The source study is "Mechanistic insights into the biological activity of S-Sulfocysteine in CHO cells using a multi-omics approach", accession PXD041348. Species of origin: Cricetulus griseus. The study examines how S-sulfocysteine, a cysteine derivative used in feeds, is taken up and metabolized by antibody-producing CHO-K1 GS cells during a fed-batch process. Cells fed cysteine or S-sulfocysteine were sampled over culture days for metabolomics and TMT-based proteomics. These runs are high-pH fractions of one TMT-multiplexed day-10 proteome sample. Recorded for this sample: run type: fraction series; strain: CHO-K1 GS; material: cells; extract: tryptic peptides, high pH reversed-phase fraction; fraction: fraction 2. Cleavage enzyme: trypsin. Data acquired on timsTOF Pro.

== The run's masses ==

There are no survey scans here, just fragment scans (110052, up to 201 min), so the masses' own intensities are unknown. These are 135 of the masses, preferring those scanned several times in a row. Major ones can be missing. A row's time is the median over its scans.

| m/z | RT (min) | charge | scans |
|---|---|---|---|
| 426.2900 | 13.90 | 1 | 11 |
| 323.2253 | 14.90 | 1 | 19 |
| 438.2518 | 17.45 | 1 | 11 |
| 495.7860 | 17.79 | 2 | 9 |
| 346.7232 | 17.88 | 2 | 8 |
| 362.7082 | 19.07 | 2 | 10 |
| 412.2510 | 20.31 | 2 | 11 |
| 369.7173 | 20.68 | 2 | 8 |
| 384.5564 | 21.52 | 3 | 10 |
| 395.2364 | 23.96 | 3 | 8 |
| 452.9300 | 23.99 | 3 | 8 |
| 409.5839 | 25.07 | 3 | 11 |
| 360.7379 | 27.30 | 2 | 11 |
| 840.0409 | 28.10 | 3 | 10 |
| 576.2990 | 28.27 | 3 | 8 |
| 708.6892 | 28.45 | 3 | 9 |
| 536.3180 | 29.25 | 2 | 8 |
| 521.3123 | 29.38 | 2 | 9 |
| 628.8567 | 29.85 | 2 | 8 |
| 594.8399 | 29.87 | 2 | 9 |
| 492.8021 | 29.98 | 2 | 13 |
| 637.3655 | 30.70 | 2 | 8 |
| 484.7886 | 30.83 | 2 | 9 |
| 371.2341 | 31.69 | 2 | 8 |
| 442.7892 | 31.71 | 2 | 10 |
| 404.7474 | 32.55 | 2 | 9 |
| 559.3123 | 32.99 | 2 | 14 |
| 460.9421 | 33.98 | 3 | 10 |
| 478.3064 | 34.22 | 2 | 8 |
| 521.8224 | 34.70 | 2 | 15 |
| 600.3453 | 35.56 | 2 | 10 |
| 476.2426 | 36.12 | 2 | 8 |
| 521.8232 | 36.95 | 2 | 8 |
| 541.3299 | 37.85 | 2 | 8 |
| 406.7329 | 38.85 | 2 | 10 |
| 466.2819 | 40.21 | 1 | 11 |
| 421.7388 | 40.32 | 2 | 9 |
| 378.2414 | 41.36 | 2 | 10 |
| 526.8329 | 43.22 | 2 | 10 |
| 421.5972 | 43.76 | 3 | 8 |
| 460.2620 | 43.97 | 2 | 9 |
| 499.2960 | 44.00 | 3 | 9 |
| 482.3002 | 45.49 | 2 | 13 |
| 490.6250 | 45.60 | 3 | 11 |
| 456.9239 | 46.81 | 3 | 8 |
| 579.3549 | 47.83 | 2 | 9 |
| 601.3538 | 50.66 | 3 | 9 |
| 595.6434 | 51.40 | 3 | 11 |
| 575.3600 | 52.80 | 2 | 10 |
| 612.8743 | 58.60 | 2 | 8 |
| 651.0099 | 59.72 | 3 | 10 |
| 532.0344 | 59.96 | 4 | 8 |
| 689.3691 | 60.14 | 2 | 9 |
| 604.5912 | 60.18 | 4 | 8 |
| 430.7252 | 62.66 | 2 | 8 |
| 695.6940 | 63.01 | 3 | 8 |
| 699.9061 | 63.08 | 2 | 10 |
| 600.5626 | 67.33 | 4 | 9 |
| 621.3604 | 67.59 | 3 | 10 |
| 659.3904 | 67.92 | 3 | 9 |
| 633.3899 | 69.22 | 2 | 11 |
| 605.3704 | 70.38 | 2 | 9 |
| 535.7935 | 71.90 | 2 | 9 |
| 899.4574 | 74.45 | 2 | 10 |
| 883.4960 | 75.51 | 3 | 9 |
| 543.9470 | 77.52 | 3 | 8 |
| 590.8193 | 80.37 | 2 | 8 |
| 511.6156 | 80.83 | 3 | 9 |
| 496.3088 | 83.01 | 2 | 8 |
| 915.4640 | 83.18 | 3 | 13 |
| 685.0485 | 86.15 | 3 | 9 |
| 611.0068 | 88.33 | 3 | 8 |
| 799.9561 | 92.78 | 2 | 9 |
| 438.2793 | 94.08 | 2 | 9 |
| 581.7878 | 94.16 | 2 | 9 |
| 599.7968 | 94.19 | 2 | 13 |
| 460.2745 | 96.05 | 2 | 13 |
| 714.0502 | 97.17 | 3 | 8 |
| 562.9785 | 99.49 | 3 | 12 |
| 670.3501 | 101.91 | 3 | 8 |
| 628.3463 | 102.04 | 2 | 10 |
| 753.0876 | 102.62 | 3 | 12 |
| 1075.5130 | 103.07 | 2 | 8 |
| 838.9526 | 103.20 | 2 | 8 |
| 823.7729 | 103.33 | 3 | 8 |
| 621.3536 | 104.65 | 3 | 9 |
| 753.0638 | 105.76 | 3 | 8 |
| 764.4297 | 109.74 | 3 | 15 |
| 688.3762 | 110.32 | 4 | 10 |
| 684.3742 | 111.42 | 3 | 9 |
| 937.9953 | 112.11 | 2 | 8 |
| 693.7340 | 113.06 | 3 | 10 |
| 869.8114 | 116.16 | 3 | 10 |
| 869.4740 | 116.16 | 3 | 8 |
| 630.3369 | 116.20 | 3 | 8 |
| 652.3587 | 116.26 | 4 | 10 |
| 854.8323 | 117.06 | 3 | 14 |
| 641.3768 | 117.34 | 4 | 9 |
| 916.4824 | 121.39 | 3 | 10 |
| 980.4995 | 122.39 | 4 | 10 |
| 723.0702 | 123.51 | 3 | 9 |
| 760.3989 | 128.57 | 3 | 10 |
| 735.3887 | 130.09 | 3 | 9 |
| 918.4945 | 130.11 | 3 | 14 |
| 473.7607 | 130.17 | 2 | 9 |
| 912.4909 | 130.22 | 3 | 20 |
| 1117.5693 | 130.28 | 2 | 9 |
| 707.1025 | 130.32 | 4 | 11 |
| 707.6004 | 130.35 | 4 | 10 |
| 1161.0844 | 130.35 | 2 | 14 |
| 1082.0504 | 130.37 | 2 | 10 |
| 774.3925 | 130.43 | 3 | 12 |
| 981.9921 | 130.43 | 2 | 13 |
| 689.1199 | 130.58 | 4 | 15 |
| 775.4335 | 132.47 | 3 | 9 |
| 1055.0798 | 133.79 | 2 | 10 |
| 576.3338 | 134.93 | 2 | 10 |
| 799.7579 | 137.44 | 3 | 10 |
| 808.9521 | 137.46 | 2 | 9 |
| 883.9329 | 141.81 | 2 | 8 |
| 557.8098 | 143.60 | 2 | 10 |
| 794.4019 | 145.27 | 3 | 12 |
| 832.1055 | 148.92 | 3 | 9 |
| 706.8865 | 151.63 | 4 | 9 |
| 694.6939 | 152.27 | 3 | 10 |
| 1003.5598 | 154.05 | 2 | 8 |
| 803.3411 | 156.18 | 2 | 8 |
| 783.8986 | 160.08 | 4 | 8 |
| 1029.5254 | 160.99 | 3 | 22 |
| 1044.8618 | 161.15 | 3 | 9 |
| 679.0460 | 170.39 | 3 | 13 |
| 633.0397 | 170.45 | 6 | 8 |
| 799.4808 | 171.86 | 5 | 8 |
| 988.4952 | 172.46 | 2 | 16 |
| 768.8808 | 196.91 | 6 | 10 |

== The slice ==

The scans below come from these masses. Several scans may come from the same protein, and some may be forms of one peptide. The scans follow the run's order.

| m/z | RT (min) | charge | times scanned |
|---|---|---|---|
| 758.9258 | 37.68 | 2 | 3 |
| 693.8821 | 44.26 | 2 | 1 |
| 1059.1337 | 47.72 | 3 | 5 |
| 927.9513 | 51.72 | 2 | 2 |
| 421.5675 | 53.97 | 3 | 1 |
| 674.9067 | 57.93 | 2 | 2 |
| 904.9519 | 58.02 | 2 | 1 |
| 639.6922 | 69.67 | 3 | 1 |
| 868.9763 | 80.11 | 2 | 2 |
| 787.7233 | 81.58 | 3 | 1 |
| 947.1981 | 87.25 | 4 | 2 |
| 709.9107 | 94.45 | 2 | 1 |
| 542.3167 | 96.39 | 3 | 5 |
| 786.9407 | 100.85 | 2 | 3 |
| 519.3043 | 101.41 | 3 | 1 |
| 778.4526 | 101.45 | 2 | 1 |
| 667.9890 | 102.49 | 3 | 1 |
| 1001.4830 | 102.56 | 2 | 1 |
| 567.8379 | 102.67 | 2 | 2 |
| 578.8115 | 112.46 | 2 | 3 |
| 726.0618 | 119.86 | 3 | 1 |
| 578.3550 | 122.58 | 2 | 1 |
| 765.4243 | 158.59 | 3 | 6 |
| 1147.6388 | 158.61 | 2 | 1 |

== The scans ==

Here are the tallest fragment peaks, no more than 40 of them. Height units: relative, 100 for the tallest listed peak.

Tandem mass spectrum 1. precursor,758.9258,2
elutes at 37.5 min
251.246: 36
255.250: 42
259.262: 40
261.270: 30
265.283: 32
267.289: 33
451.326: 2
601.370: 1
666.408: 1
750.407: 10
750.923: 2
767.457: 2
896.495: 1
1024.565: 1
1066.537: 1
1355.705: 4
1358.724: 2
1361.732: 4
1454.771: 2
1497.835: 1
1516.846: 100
Assignment: [+304.2071]-STQETNTK[+304.2071] (high)
Fragment assignments: 1516.846 precursor+, 750.407 b4+, 451.326 y1+, 767.457 y4+, 1066.537 b7+, 666.408 y3+, 1024.565 y6+, 896.495 y5+

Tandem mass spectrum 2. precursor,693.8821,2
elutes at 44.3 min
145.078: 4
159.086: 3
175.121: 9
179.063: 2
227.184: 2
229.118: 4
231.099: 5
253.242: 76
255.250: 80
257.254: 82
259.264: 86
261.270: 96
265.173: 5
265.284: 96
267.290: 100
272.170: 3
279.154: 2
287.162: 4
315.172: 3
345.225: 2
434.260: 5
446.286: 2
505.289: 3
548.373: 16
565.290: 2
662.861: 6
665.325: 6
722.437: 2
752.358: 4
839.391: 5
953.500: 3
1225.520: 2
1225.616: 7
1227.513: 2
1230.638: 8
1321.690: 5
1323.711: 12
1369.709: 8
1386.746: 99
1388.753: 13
Assignment: [+304.2071]-EAC[+57.0215]SSPK[+304.2071] (high)
Fragment assignments: 1386.746 precursor+, 548.373 y2+, 665.325 b3+, 839.391 b5+, 434.260 b1+, 752.358 b4+, 505.289 b2+, 953.500 y6+, 722.437 y4+

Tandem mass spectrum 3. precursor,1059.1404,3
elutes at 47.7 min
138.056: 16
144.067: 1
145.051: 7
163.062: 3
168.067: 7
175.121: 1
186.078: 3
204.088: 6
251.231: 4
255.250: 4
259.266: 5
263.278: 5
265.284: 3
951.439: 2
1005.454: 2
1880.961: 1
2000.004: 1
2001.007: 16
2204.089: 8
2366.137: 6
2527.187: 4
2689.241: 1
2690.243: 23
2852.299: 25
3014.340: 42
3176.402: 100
Assignment: no reliable match

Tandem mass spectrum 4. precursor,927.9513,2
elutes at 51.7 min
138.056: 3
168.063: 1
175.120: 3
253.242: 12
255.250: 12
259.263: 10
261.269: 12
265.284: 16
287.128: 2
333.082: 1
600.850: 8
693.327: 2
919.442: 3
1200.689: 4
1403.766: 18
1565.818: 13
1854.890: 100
Assignment: [+304.2071]-TSGASNPQDSALC[+57.0215]SR (low)
Fragment assignments: 1854.890 precursor+, 919.442 precursor-NH3++, 175.120 y1+, 693.327 y6+

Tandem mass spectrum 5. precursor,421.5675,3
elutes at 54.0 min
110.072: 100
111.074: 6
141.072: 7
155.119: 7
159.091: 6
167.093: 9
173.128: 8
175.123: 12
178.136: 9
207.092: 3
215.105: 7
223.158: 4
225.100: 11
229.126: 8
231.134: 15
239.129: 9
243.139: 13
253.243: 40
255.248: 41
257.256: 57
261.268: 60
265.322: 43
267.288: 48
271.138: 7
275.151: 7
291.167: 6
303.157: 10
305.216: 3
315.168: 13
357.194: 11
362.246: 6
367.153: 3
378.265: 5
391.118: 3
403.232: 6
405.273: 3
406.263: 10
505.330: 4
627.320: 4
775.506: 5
Assignment: [+304.2071]-TVMSHLDR (high)
Fragment assignments: 110.072 imm(H), 406.263 b1+, 403.232 y3+, 111.074 imm(H) isotope, 378.265 a1+, 627.320 y5+, 505.330 b2+, 305.216 intact tag

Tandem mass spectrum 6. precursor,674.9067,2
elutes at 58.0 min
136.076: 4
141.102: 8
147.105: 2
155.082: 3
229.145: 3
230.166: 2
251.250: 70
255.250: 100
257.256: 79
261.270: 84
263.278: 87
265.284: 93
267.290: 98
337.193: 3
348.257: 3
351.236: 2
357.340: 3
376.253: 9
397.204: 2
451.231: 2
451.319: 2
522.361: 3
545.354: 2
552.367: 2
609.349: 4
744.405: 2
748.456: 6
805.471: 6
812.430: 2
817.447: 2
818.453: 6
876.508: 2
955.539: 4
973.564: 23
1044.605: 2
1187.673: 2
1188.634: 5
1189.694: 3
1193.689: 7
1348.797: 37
Assignment: [+304.2071]-AAPQPEK[+304.2071] (high)
Fragment assignments: 973.564 y6+, 376.253 b1+, 805.471 y4+, 955.539 y6-H2O+, 348.257 a1+, 451.319 y1+

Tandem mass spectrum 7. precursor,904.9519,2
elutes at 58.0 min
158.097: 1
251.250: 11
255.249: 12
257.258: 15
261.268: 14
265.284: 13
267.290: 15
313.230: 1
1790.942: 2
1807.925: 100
Assignment: [+304.2071]-DAYC[+57.0215]C[+57.0215]AQQGK[+304.2071] (low)
Fragment assignments: no ion series assigned

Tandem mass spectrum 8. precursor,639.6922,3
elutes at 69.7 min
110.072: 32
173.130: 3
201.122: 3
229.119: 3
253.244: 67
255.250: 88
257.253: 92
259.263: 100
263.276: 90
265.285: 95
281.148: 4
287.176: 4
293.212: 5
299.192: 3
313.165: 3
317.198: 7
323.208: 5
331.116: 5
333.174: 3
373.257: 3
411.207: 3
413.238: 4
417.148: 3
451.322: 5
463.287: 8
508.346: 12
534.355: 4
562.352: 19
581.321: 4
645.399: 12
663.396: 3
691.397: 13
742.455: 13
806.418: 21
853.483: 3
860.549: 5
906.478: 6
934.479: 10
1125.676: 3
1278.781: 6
Assignment: [+304.2071]-TGVEDQLQPHGK[+304.2071] (very high)
Fragment assignments: 110.072 imm(H), 806.418 b5+, 562.352 b3+, 742.455 y4+, 691.397 b4+, 508.346 y2+, 645.399 y3+, 934.479 b6+, 463.287 b2+, 451.322 y1+, 323.208 y3++, 534.355 a3+, 853.483 y5-NH3+

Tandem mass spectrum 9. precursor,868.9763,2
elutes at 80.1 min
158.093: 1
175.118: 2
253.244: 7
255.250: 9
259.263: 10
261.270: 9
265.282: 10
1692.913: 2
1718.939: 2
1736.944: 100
Assignment: [+304.2071]-GGGALVENTTTGLSR (low)
Fragment assignments: 1736.944 precursor+, 175.118 y1+, 158.093 y1-NH3+

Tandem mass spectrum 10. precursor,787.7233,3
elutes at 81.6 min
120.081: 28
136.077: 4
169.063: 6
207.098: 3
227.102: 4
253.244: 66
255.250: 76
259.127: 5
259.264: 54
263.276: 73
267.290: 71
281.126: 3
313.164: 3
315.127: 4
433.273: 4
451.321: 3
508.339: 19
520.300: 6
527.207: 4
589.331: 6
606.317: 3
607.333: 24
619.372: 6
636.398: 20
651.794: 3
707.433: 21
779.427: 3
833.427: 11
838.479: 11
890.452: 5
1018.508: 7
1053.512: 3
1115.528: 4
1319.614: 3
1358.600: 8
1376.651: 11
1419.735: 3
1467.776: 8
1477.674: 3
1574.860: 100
Assignment: [+304.2071]-QSSPEGQDEGGFMAQGK[+304.2071] (very high)
Fragment assignments: 120.081 imm(F), 607.333 b3+, 707.433 y4+, 636.398 y3+, 508.339 y2+, 833.427 b5+, 838.479 y5+, 1358.600 b11-H2O+, 1018.508 b7+, 589.331 b3-H2O+, 520.300 b2+, 619.372 y3-NH3+, 890.452 b6+, 1115.528 b8-H2O+, 433.273 b1+, 527.207 int(PEGQD), 315.127 int(EGQ), 451.321 y1+, 1319.614 b10+, 606.317 y9-NH3++

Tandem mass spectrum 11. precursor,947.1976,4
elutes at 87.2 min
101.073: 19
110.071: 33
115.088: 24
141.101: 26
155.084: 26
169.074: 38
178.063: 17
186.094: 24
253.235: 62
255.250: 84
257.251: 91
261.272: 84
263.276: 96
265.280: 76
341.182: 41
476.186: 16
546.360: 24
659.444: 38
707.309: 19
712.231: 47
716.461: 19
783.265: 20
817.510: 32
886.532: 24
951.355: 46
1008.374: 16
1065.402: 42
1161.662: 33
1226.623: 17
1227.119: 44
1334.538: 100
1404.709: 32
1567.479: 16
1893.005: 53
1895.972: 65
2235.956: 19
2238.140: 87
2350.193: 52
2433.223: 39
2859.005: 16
Assignment: [+304.2071]-LQLGTSQEGQGQPASHGEQLTPTAGGPAAGC[+57.0215]C[+57.0215]C[+57.0215]R (high)
Fragment assignments: 1334.538 y13+, 2238.140 b19+, 712.231 y5+, 951.355 y8+, 1227.119 b21++ isotope, 1065.402 y10+, 659.444 b3+, 1161.662 b8+, 110.071 imm(H), 817.510 b5+, 886.532 b6-H2O+, 546.360 b2+, 783.265 y6+, 716.461 b4+, 1226.623 b21++, 476.186 y8++, 1008.374 y9+

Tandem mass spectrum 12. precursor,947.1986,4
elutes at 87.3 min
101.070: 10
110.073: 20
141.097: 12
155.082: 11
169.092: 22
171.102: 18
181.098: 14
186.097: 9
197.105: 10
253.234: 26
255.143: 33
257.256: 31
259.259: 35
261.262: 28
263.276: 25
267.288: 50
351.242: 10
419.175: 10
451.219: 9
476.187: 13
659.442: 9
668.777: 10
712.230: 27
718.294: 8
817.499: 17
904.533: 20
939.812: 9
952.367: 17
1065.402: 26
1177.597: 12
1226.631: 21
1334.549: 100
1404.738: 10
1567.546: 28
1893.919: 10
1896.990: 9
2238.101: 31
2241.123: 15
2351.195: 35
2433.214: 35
The same precursor as scan 11 and at about the same time. Recurring here: that scan's b3+, b5+, b19+, b21++, y5+, y8++, y10+ and y13+.
Assignment: [+304.2071]-LQLGTSQEGQGQPASHGEQLTPTAGGPAAGC[+57.0215]C[+57.0215]C[+57.0215]R (high)
Fragment assignments: 1334.549 y13+, 2351.195 b20+, 2238.101 b19+, 712.230 y5+, 1065.402 y10+, 1226.631 b21++, 904.533 b6+, 110.073 imm(H), 817.499 b5+, 476.187 y8++, 101.070 imm(Q), 659.442 b3+, 718.294 y14++

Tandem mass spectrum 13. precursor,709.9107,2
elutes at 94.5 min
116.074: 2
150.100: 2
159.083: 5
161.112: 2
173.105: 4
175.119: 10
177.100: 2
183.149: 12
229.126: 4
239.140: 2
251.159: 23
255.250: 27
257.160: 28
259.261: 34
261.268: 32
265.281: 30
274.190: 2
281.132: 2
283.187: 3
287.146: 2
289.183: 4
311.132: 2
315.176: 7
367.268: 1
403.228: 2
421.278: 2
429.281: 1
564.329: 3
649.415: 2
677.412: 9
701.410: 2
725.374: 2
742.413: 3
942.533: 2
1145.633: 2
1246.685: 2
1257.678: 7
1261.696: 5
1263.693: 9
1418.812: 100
Assignment: [+304.2071]-TASIPLEEVR (very high)
Fragment assignments: 1418.812 precursor+, 257.160 y2-NH3+, 175.119 y1+, 677.412 b4+, 742.413 y6+, 564.329 b3+, 274.190 y2+, 403.228 y3+, 701.410 precursor-NH3++, 725.374 y6-NH3+, 942.533 y8+, 1145.633 b8+, 649.415 a4+

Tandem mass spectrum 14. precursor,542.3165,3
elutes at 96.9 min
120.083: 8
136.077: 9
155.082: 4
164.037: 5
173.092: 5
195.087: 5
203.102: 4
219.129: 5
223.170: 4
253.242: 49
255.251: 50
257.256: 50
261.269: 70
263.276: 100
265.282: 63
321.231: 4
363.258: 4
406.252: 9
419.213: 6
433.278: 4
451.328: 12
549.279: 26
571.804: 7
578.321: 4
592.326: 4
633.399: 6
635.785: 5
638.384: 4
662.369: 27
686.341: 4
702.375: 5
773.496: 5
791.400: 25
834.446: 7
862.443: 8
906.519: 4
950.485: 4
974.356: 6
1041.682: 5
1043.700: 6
Assignment: [+304.2071]-EDLEALQAK[+304.2071] (high)
Fragment assignments: 662.369 b3+, 549.279 b2+, 791.400 b4+, 451.328 y1+, 406.252 a1+, 862.443 b5+, 834.446 a5+, 633.399 y3-NH3+

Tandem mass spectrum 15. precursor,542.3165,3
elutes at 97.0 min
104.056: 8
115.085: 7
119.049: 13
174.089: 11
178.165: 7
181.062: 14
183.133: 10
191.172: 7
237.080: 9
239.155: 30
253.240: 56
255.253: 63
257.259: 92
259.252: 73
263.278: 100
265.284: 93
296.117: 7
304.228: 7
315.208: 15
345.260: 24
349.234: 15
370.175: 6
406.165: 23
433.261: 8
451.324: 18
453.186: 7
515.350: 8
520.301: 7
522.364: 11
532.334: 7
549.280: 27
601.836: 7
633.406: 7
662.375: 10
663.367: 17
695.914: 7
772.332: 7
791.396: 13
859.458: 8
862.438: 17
The same precursor as scan 14 and at about the same time. Recurring here: that scan's b2+, b3+, b4+, b5+ and y1+.
Assignment: [+304.2071]-EDLEALQAK[+304.2071] (high)
Fragment assignments: 549.280 b2+, 451.324 y1+, 862.438 b5+, 791.396 b4+, 522.364 y2+, 662.375 b3+

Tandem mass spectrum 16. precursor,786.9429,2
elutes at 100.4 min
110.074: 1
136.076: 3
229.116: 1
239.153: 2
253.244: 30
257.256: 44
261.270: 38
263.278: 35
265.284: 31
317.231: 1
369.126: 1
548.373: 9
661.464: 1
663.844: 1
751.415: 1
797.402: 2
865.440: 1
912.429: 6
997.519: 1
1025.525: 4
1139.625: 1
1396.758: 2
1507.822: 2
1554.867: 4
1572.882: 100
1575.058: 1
Assignment: [+304.2071]-ETFDDLPK[+304.2071] (high)
Fragment assignments: 1572.882 precursor+, 548.373 y2+, 912.429 b5+, 1025.525 b6+, 797.402 b4+, 997.519 a6+, 661.464 y3+, 1139.625 y7+

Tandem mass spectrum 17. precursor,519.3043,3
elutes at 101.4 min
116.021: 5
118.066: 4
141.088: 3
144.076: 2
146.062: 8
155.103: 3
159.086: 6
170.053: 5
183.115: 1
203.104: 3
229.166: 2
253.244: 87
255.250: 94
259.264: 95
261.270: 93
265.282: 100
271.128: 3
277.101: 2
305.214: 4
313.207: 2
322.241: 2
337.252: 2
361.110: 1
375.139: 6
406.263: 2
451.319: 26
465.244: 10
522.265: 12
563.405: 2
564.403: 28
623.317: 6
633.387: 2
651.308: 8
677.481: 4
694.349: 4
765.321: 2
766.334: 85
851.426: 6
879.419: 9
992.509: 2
Assignment: [+304.2071]-C[+57.0215]GEDLIIK[+304.2071] (very high)
Fragment assignments: 766.334 b4+, 564.403 y2+, 451.319 y1+, 522.265 b2+, 465.244 b1+, 879.419 b5+, 651.308 b3+, 851.426 a5+, 623.317 a3+, 677.481 y3+, 305.214 intact tag, 992.509 b6+

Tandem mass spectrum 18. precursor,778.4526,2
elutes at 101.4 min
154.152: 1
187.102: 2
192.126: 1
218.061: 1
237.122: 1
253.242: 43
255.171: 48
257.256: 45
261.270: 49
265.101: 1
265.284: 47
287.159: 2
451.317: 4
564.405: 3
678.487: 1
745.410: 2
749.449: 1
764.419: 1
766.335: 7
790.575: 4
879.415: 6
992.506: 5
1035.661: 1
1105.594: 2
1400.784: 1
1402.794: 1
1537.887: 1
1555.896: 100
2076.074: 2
Same neutral mass as scan 17, at another charge and at about the same time. The peaks in common include that scan's b4+, b5+, b6+, y1+ and y2+.
Assignment: [+304.2071]-C[+57.0215]GEDLIIK[+304.2071] (moderate)
Fragment assignments: 1555.896 precursor+, 766.335 b4+, 879.415 b5+, 992.506 b6+, 451.317 y1+, 790.575 y4+, 564.405 y2+, 1105.594 b7+

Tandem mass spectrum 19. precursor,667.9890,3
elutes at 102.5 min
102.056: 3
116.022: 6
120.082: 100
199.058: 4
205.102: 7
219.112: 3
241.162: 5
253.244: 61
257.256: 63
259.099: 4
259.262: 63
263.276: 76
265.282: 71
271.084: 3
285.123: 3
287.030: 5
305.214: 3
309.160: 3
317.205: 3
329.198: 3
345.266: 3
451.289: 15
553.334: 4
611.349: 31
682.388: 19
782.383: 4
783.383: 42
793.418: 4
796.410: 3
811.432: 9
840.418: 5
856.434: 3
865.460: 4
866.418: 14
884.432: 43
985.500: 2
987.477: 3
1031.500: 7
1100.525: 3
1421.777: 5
Assignment: [+304.2071]-FTDDTFC[+57.0215]EAC[+57.0215]K[+304.2071] (very high)
Fragment assignments: 120.082 imm(F), 884.432 b5+, 783.383 b4+, 611.349 y2+, 682.388 y3+, 866.418 b5-H2O+, 811.432 y4+, 1031.500 b6+, 793.418 y4-H2O+, 553.334 b2+, 856.434 a5+, 305.214 intact tag, 102.056 imm(E), 1100.525 y6-H2O+

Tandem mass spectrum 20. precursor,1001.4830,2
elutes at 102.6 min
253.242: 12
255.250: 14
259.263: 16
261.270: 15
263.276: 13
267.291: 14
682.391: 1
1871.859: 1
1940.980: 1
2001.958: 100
Assignment: [+304.2071]-FTDDTFC[+57.0215]EAC[+57.0215]K[+304.2071] (low)
Fragment assignments: 2001.958 precursor+, 682.391 y3+

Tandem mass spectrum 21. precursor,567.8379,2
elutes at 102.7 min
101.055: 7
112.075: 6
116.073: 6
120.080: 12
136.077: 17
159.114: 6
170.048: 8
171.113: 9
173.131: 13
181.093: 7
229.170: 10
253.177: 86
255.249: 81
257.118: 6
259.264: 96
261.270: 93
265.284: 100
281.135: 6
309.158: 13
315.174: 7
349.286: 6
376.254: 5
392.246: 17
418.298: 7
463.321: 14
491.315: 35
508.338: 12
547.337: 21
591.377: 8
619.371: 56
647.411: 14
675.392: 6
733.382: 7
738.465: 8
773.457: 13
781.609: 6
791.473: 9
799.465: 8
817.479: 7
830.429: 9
Assignment: unknown

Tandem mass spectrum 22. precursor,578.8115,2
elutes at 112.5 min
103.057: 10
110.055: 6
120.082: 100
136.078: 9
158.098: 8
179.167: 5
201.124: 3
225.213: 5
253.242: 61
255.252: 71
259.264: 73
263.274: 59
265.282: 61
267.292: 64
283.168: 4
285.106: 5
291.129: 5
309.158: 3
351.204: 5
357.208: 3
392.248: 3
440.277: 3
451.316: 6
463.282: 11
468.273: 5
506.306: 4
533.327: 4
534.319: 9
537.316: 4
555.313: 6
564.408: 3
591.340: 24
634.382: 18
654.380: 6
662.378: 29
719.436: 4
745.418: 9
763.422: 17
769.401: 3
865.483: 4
Assignment: [+304.2071]-SAAGATFDL (very high)
Fragment assignments: 120.082 imm(F), 662.378 b5+, 591.340 b4+, 634.382 a5+, 763.422 b6+, 463.282 b2+, 534.319 b3+, 745.418 b6-H2O+, 392.248 b1+

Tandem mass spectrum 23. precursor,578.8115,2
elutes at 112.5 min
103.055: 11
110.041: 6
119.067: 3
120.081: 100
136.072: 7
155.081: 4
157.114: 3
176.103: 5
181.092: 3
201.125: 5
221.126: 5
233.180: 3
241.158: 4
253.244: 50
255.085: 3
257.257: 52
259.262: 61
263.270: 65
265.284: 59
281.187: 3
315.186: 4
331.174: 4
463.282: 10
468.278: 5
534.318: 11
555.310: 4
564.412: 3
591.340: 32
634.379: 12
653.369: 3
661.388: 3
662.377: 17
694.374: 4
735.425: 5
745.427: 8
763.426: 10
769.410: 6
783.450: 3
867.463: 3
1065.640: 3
Same precursor as scan 22 and at about the same time. The peaks in common include that scan's b2+, b3+, b4+, b5+ and b6+.
Assignment: [+304.2071]-SAAGATFDL (very high)
Fragment assignments: 120.081 imm(F), 591.340 b4+, 662.377 b5+, 634.379 a5+, 534.318 b3+, 763.426 b6+, 463.282 b2+, 735.425 a6+

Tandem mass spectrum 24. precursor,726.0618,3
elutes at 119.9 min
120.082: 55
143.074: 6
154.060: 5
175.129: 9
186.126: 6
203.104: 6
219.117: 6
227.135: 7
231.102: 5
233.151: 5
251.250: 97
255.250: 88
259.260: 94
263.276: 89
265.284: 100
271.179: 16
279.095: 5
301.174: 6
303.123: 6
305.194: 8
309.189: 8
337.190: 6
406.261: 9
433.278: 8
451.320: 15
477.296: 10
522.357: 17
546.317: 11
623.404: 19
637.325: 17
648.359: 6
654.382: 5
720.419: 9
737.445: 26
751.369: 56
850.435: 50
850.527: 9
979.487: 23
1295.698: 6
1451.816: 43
Assignment: [+304.2071]-TAC[+57.0215]NVEEAFINTAK[+304.2071] (high)
Fragment assignments: 751.369 b4+, 120.082 imm(F), 850.435 b5+, 737.445 y4+, 979.487 b6+, 623.404 y3+, 522.357 y2+, 637.325 b3+, 451.320 y1+, 477.296 b2+, 406.261 b1+, 850.527 y5+, 720.419 y4-NH3+

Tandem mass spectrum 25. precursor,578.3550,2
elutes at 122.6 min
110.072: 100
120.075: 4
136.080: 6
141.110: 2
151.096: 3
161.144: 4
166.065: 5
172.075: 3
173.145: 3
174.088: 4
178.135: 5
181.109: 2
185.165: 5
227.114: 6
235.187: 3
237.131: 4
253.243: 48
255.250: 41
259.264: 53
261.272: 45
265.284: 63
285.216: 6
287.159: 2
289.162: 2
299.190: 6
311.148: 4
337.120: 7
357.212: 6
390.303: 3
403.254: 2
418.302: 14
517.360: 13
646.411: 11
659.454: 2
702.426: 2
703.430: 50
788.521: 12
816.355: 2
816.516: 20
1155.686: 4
Assignment: [+304.2071]-LVEGILHA (very high)
Fragment assignments: 110.072 imm(H), 703.430 b4+, 816.516 b5+, 418.302 b1+, 788.521 a5+, 646.411 b3+, 227.114 y2+, 390.303 a1+

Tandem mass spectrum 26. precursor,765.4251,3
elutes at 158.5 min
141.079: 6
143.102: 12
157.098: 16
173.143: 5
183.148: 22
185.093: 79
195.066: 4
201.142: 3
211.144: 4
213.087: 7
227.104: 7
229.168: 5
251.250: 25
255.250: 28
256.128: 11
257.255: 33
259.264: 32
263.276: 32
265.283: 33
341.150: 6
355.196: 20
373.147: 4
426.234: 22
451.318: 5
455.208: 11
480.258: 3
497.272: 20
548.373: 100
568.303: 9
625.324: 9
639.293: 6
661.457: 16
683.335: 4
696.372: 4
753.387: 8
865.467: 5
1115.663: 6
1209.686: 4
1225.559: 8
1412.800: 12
Assignment: [+42.0106]-AAAVAAAGAGEPLSPDELLPK[+304.2071] (very high)
Fragment assignments: 548.373 y2+, 185.093 b2+, 426.234 b5+, 183.148 int(PL-CO), 355.196 b4+, 497.272 b6+, 661.457 y3+, 157.098 a2+, 256.128 b3+, 625.324 b8+, 568.303 b7+, 753.387 b10+, 213.087 int(PD), 227.104 int(EP), 1115.663 y7+, 639.293 int(PLSPDE), 451.318 y1+, 211.144 int(PL), 696.372 b9+

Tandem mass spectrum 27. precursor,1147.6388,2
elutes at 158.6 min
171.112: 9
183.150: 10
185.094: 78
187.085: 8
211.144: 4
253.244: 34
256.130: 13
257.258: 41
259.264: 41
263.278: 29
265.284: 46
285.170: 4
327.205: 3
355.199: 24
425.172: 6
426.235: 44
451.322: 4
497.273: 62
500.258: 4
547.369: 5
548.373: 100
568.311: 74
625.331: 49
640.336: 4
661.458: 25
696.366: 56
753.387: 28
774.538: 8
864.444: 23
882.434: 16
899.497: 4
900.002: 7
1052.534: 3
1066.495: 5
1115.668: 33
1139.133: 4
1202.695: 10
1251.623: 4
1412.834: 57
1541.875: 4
The same neutral mass as scan 26, in a different charge state and at about the same time. The peaks in common include scan 26's b7+, b8+, b9+, b10+, y1+, y2+, y3+ and y7+.
Assignment: [+42.0106]-AAAVAAAGAGEPLSPDELLPK[+304.2071] (very high)
Fragment assignments: 548.373 y2+, 185.094 b2+, 568.311 b7+, 497.273 b6+, 1412.834 y10+, 696.366 b9+, 625.331 b8+, 426.235 b5+, 1115.668 y7+, 753.387 b10+, 661.458 y3+, 355.199 b4+, 882.434 b11+, 256.130 b3+, 183.150 int(PL-CO), 1202.695 y8+, 171.112 int(AV), 774.538 y4+, 900.002 y15++ isotope, 211.144 int(PL), 1541.875 y11+, 1139.133 precursor-NH3++, 451.322 y1+, 899.497 y15++, 327.205 a4+

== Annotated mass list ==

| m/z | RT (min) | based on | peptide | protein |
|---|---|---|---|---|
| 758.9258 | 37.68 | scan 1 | [+304.2071]-STQETNTK[+304.2071] | Tial1 |
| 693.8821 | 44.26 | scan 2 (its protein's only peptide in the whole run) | [+304.2071]-EAC[+57.0215]SSPK[+304.2071] | Rfc1 (rests on one peptide) |
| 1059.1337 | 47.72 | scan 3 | unknown | - |
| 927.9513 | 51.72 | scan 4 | [+304.2071]-TSGASNPQDSALC[+57.0215]SR (uncertain) | Pxn, if the peptide is right |
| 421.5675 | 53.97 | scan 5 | [+304.2071]-TVMSHLDR | Pter |
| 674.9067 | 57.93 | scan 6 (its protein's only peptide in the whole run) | [+304.2071]-AAPQPEK[+304.2071] | Eml6 (rests on one peptide) |
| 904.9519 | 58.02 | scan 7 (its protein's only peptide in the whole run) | [+304.2071]-DAYC[+57.0215]C[+57.0215]AQQGK[+304.2071] (uncertain) | Pole4, if the peptide is right (rests on one peptide) |
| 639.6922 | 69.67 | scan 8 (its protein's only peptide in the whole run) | [+304.2071]-TGVEDQLQPHGK[+304.2071] | Pnpla2 (rests on one peptide) |
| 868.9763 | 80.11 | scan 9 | [+304.2071]-GGGALVENTTTGLSR (uncertain) | Pter, if the peptide is right |
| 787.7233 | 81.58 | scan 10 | [+304.2071]-QSSPEGQDEGGFMAQGK[+304.2071] | Pxn |
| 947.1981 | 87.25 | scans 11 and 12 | [+304.2071]-LQLGTSQEGQGQPASHGEQLTPTAGGPAAGC[+57.0215]C[+57.0215]C[+57.0215]R | Camk1 |
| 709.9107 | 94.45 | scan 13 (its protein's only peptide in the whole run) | [+304.2071]-TASIPLEEVR | Mrpl38 (rests on one peptide) |
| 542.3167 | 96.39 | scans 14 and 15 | [+304.2071]-EDLEALQAK[+304.2071] | Ext2 |
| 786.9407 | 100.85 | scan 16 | [+304.2071]-ETFDDLPK[+304.2071] | Ras-related protein Rab-12 (A0A8C2LNY1) |
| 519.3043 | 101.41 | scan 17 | [+304.2071]-C[+57.0215]GEDLIIK[+304.2071] | Tardbp |
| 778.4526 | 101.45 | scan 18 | [+304.2071]-C[+57.0215]GEDLIIK[+304.2071] (uncertain) | Tardbp, if the peptide is right |
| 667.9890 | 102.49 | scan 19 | [+304.2071]-FTDDTFC[+57.0215]EAC[+57.0215]K[+304.2071] | Ras-related protein Rab-12 (A0A8C2LNY1) |
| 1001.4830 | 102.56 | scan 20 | [+304.2071]-FTDDTFC[+57.0215]EAC[+57.0215]K[+304.2071] (uncertain) | Ras-related protein Rab-12 (A0A8C2LNY1), if the peptide is right |
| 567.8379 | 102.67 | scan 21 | unknown | - |
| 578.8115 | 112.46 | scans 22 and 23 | [+304.2071]-SAAGATFDL | Mitochondrial import receptor subunit TOM22 homolog (G3I2J8) |
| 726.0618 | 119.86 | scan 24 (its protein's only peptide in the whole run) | [+304.2071]-TAC[+57.0215]NVEEAFINTAK[+304.2071] | Rab2b (rests on one peptide) |
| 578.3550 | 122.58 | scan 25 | [+304.2071]-LVEGILHA | Tardbp |
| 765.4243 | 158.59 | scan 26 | [+42.0106]-AAAVAAAGAGEPLSPDELLPK[+304.2071] | Mitochondrial import receptor subunit TOM22 homolog (G3I2J8) |
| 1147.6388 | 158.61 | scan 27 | [+42.0106]-AAAVAAAGAGEPLSPDELLPK[+304.2071] | Mitochondrial import receptor subunit TOM22 homolog (G3I2J8) |

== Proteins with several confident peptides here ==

- Scans 16 and 19: 2 peptides of Ras-related protein Rab-12 (A0A8C2LNY1). These scans cover residues 111-121 and 177-184 of its 293 residues. Scan 20 may belong here too.
- Scans 17 and 25: 2 peptides of TAR DNA-binding protein 43 (Tardbp, A0A8C2LUF5). These scans cover residues 56-63 and 244-251 of its 414 residues. Scan 18 may belong here too.
- Scans 22, 23, 26 and 27: 2 peptides of Mitochondrial import receptor subunit TOM22 homolog (I79_017634, G3I2J8). These scans cover residues 93-113 and 152-160 of its 249 residues.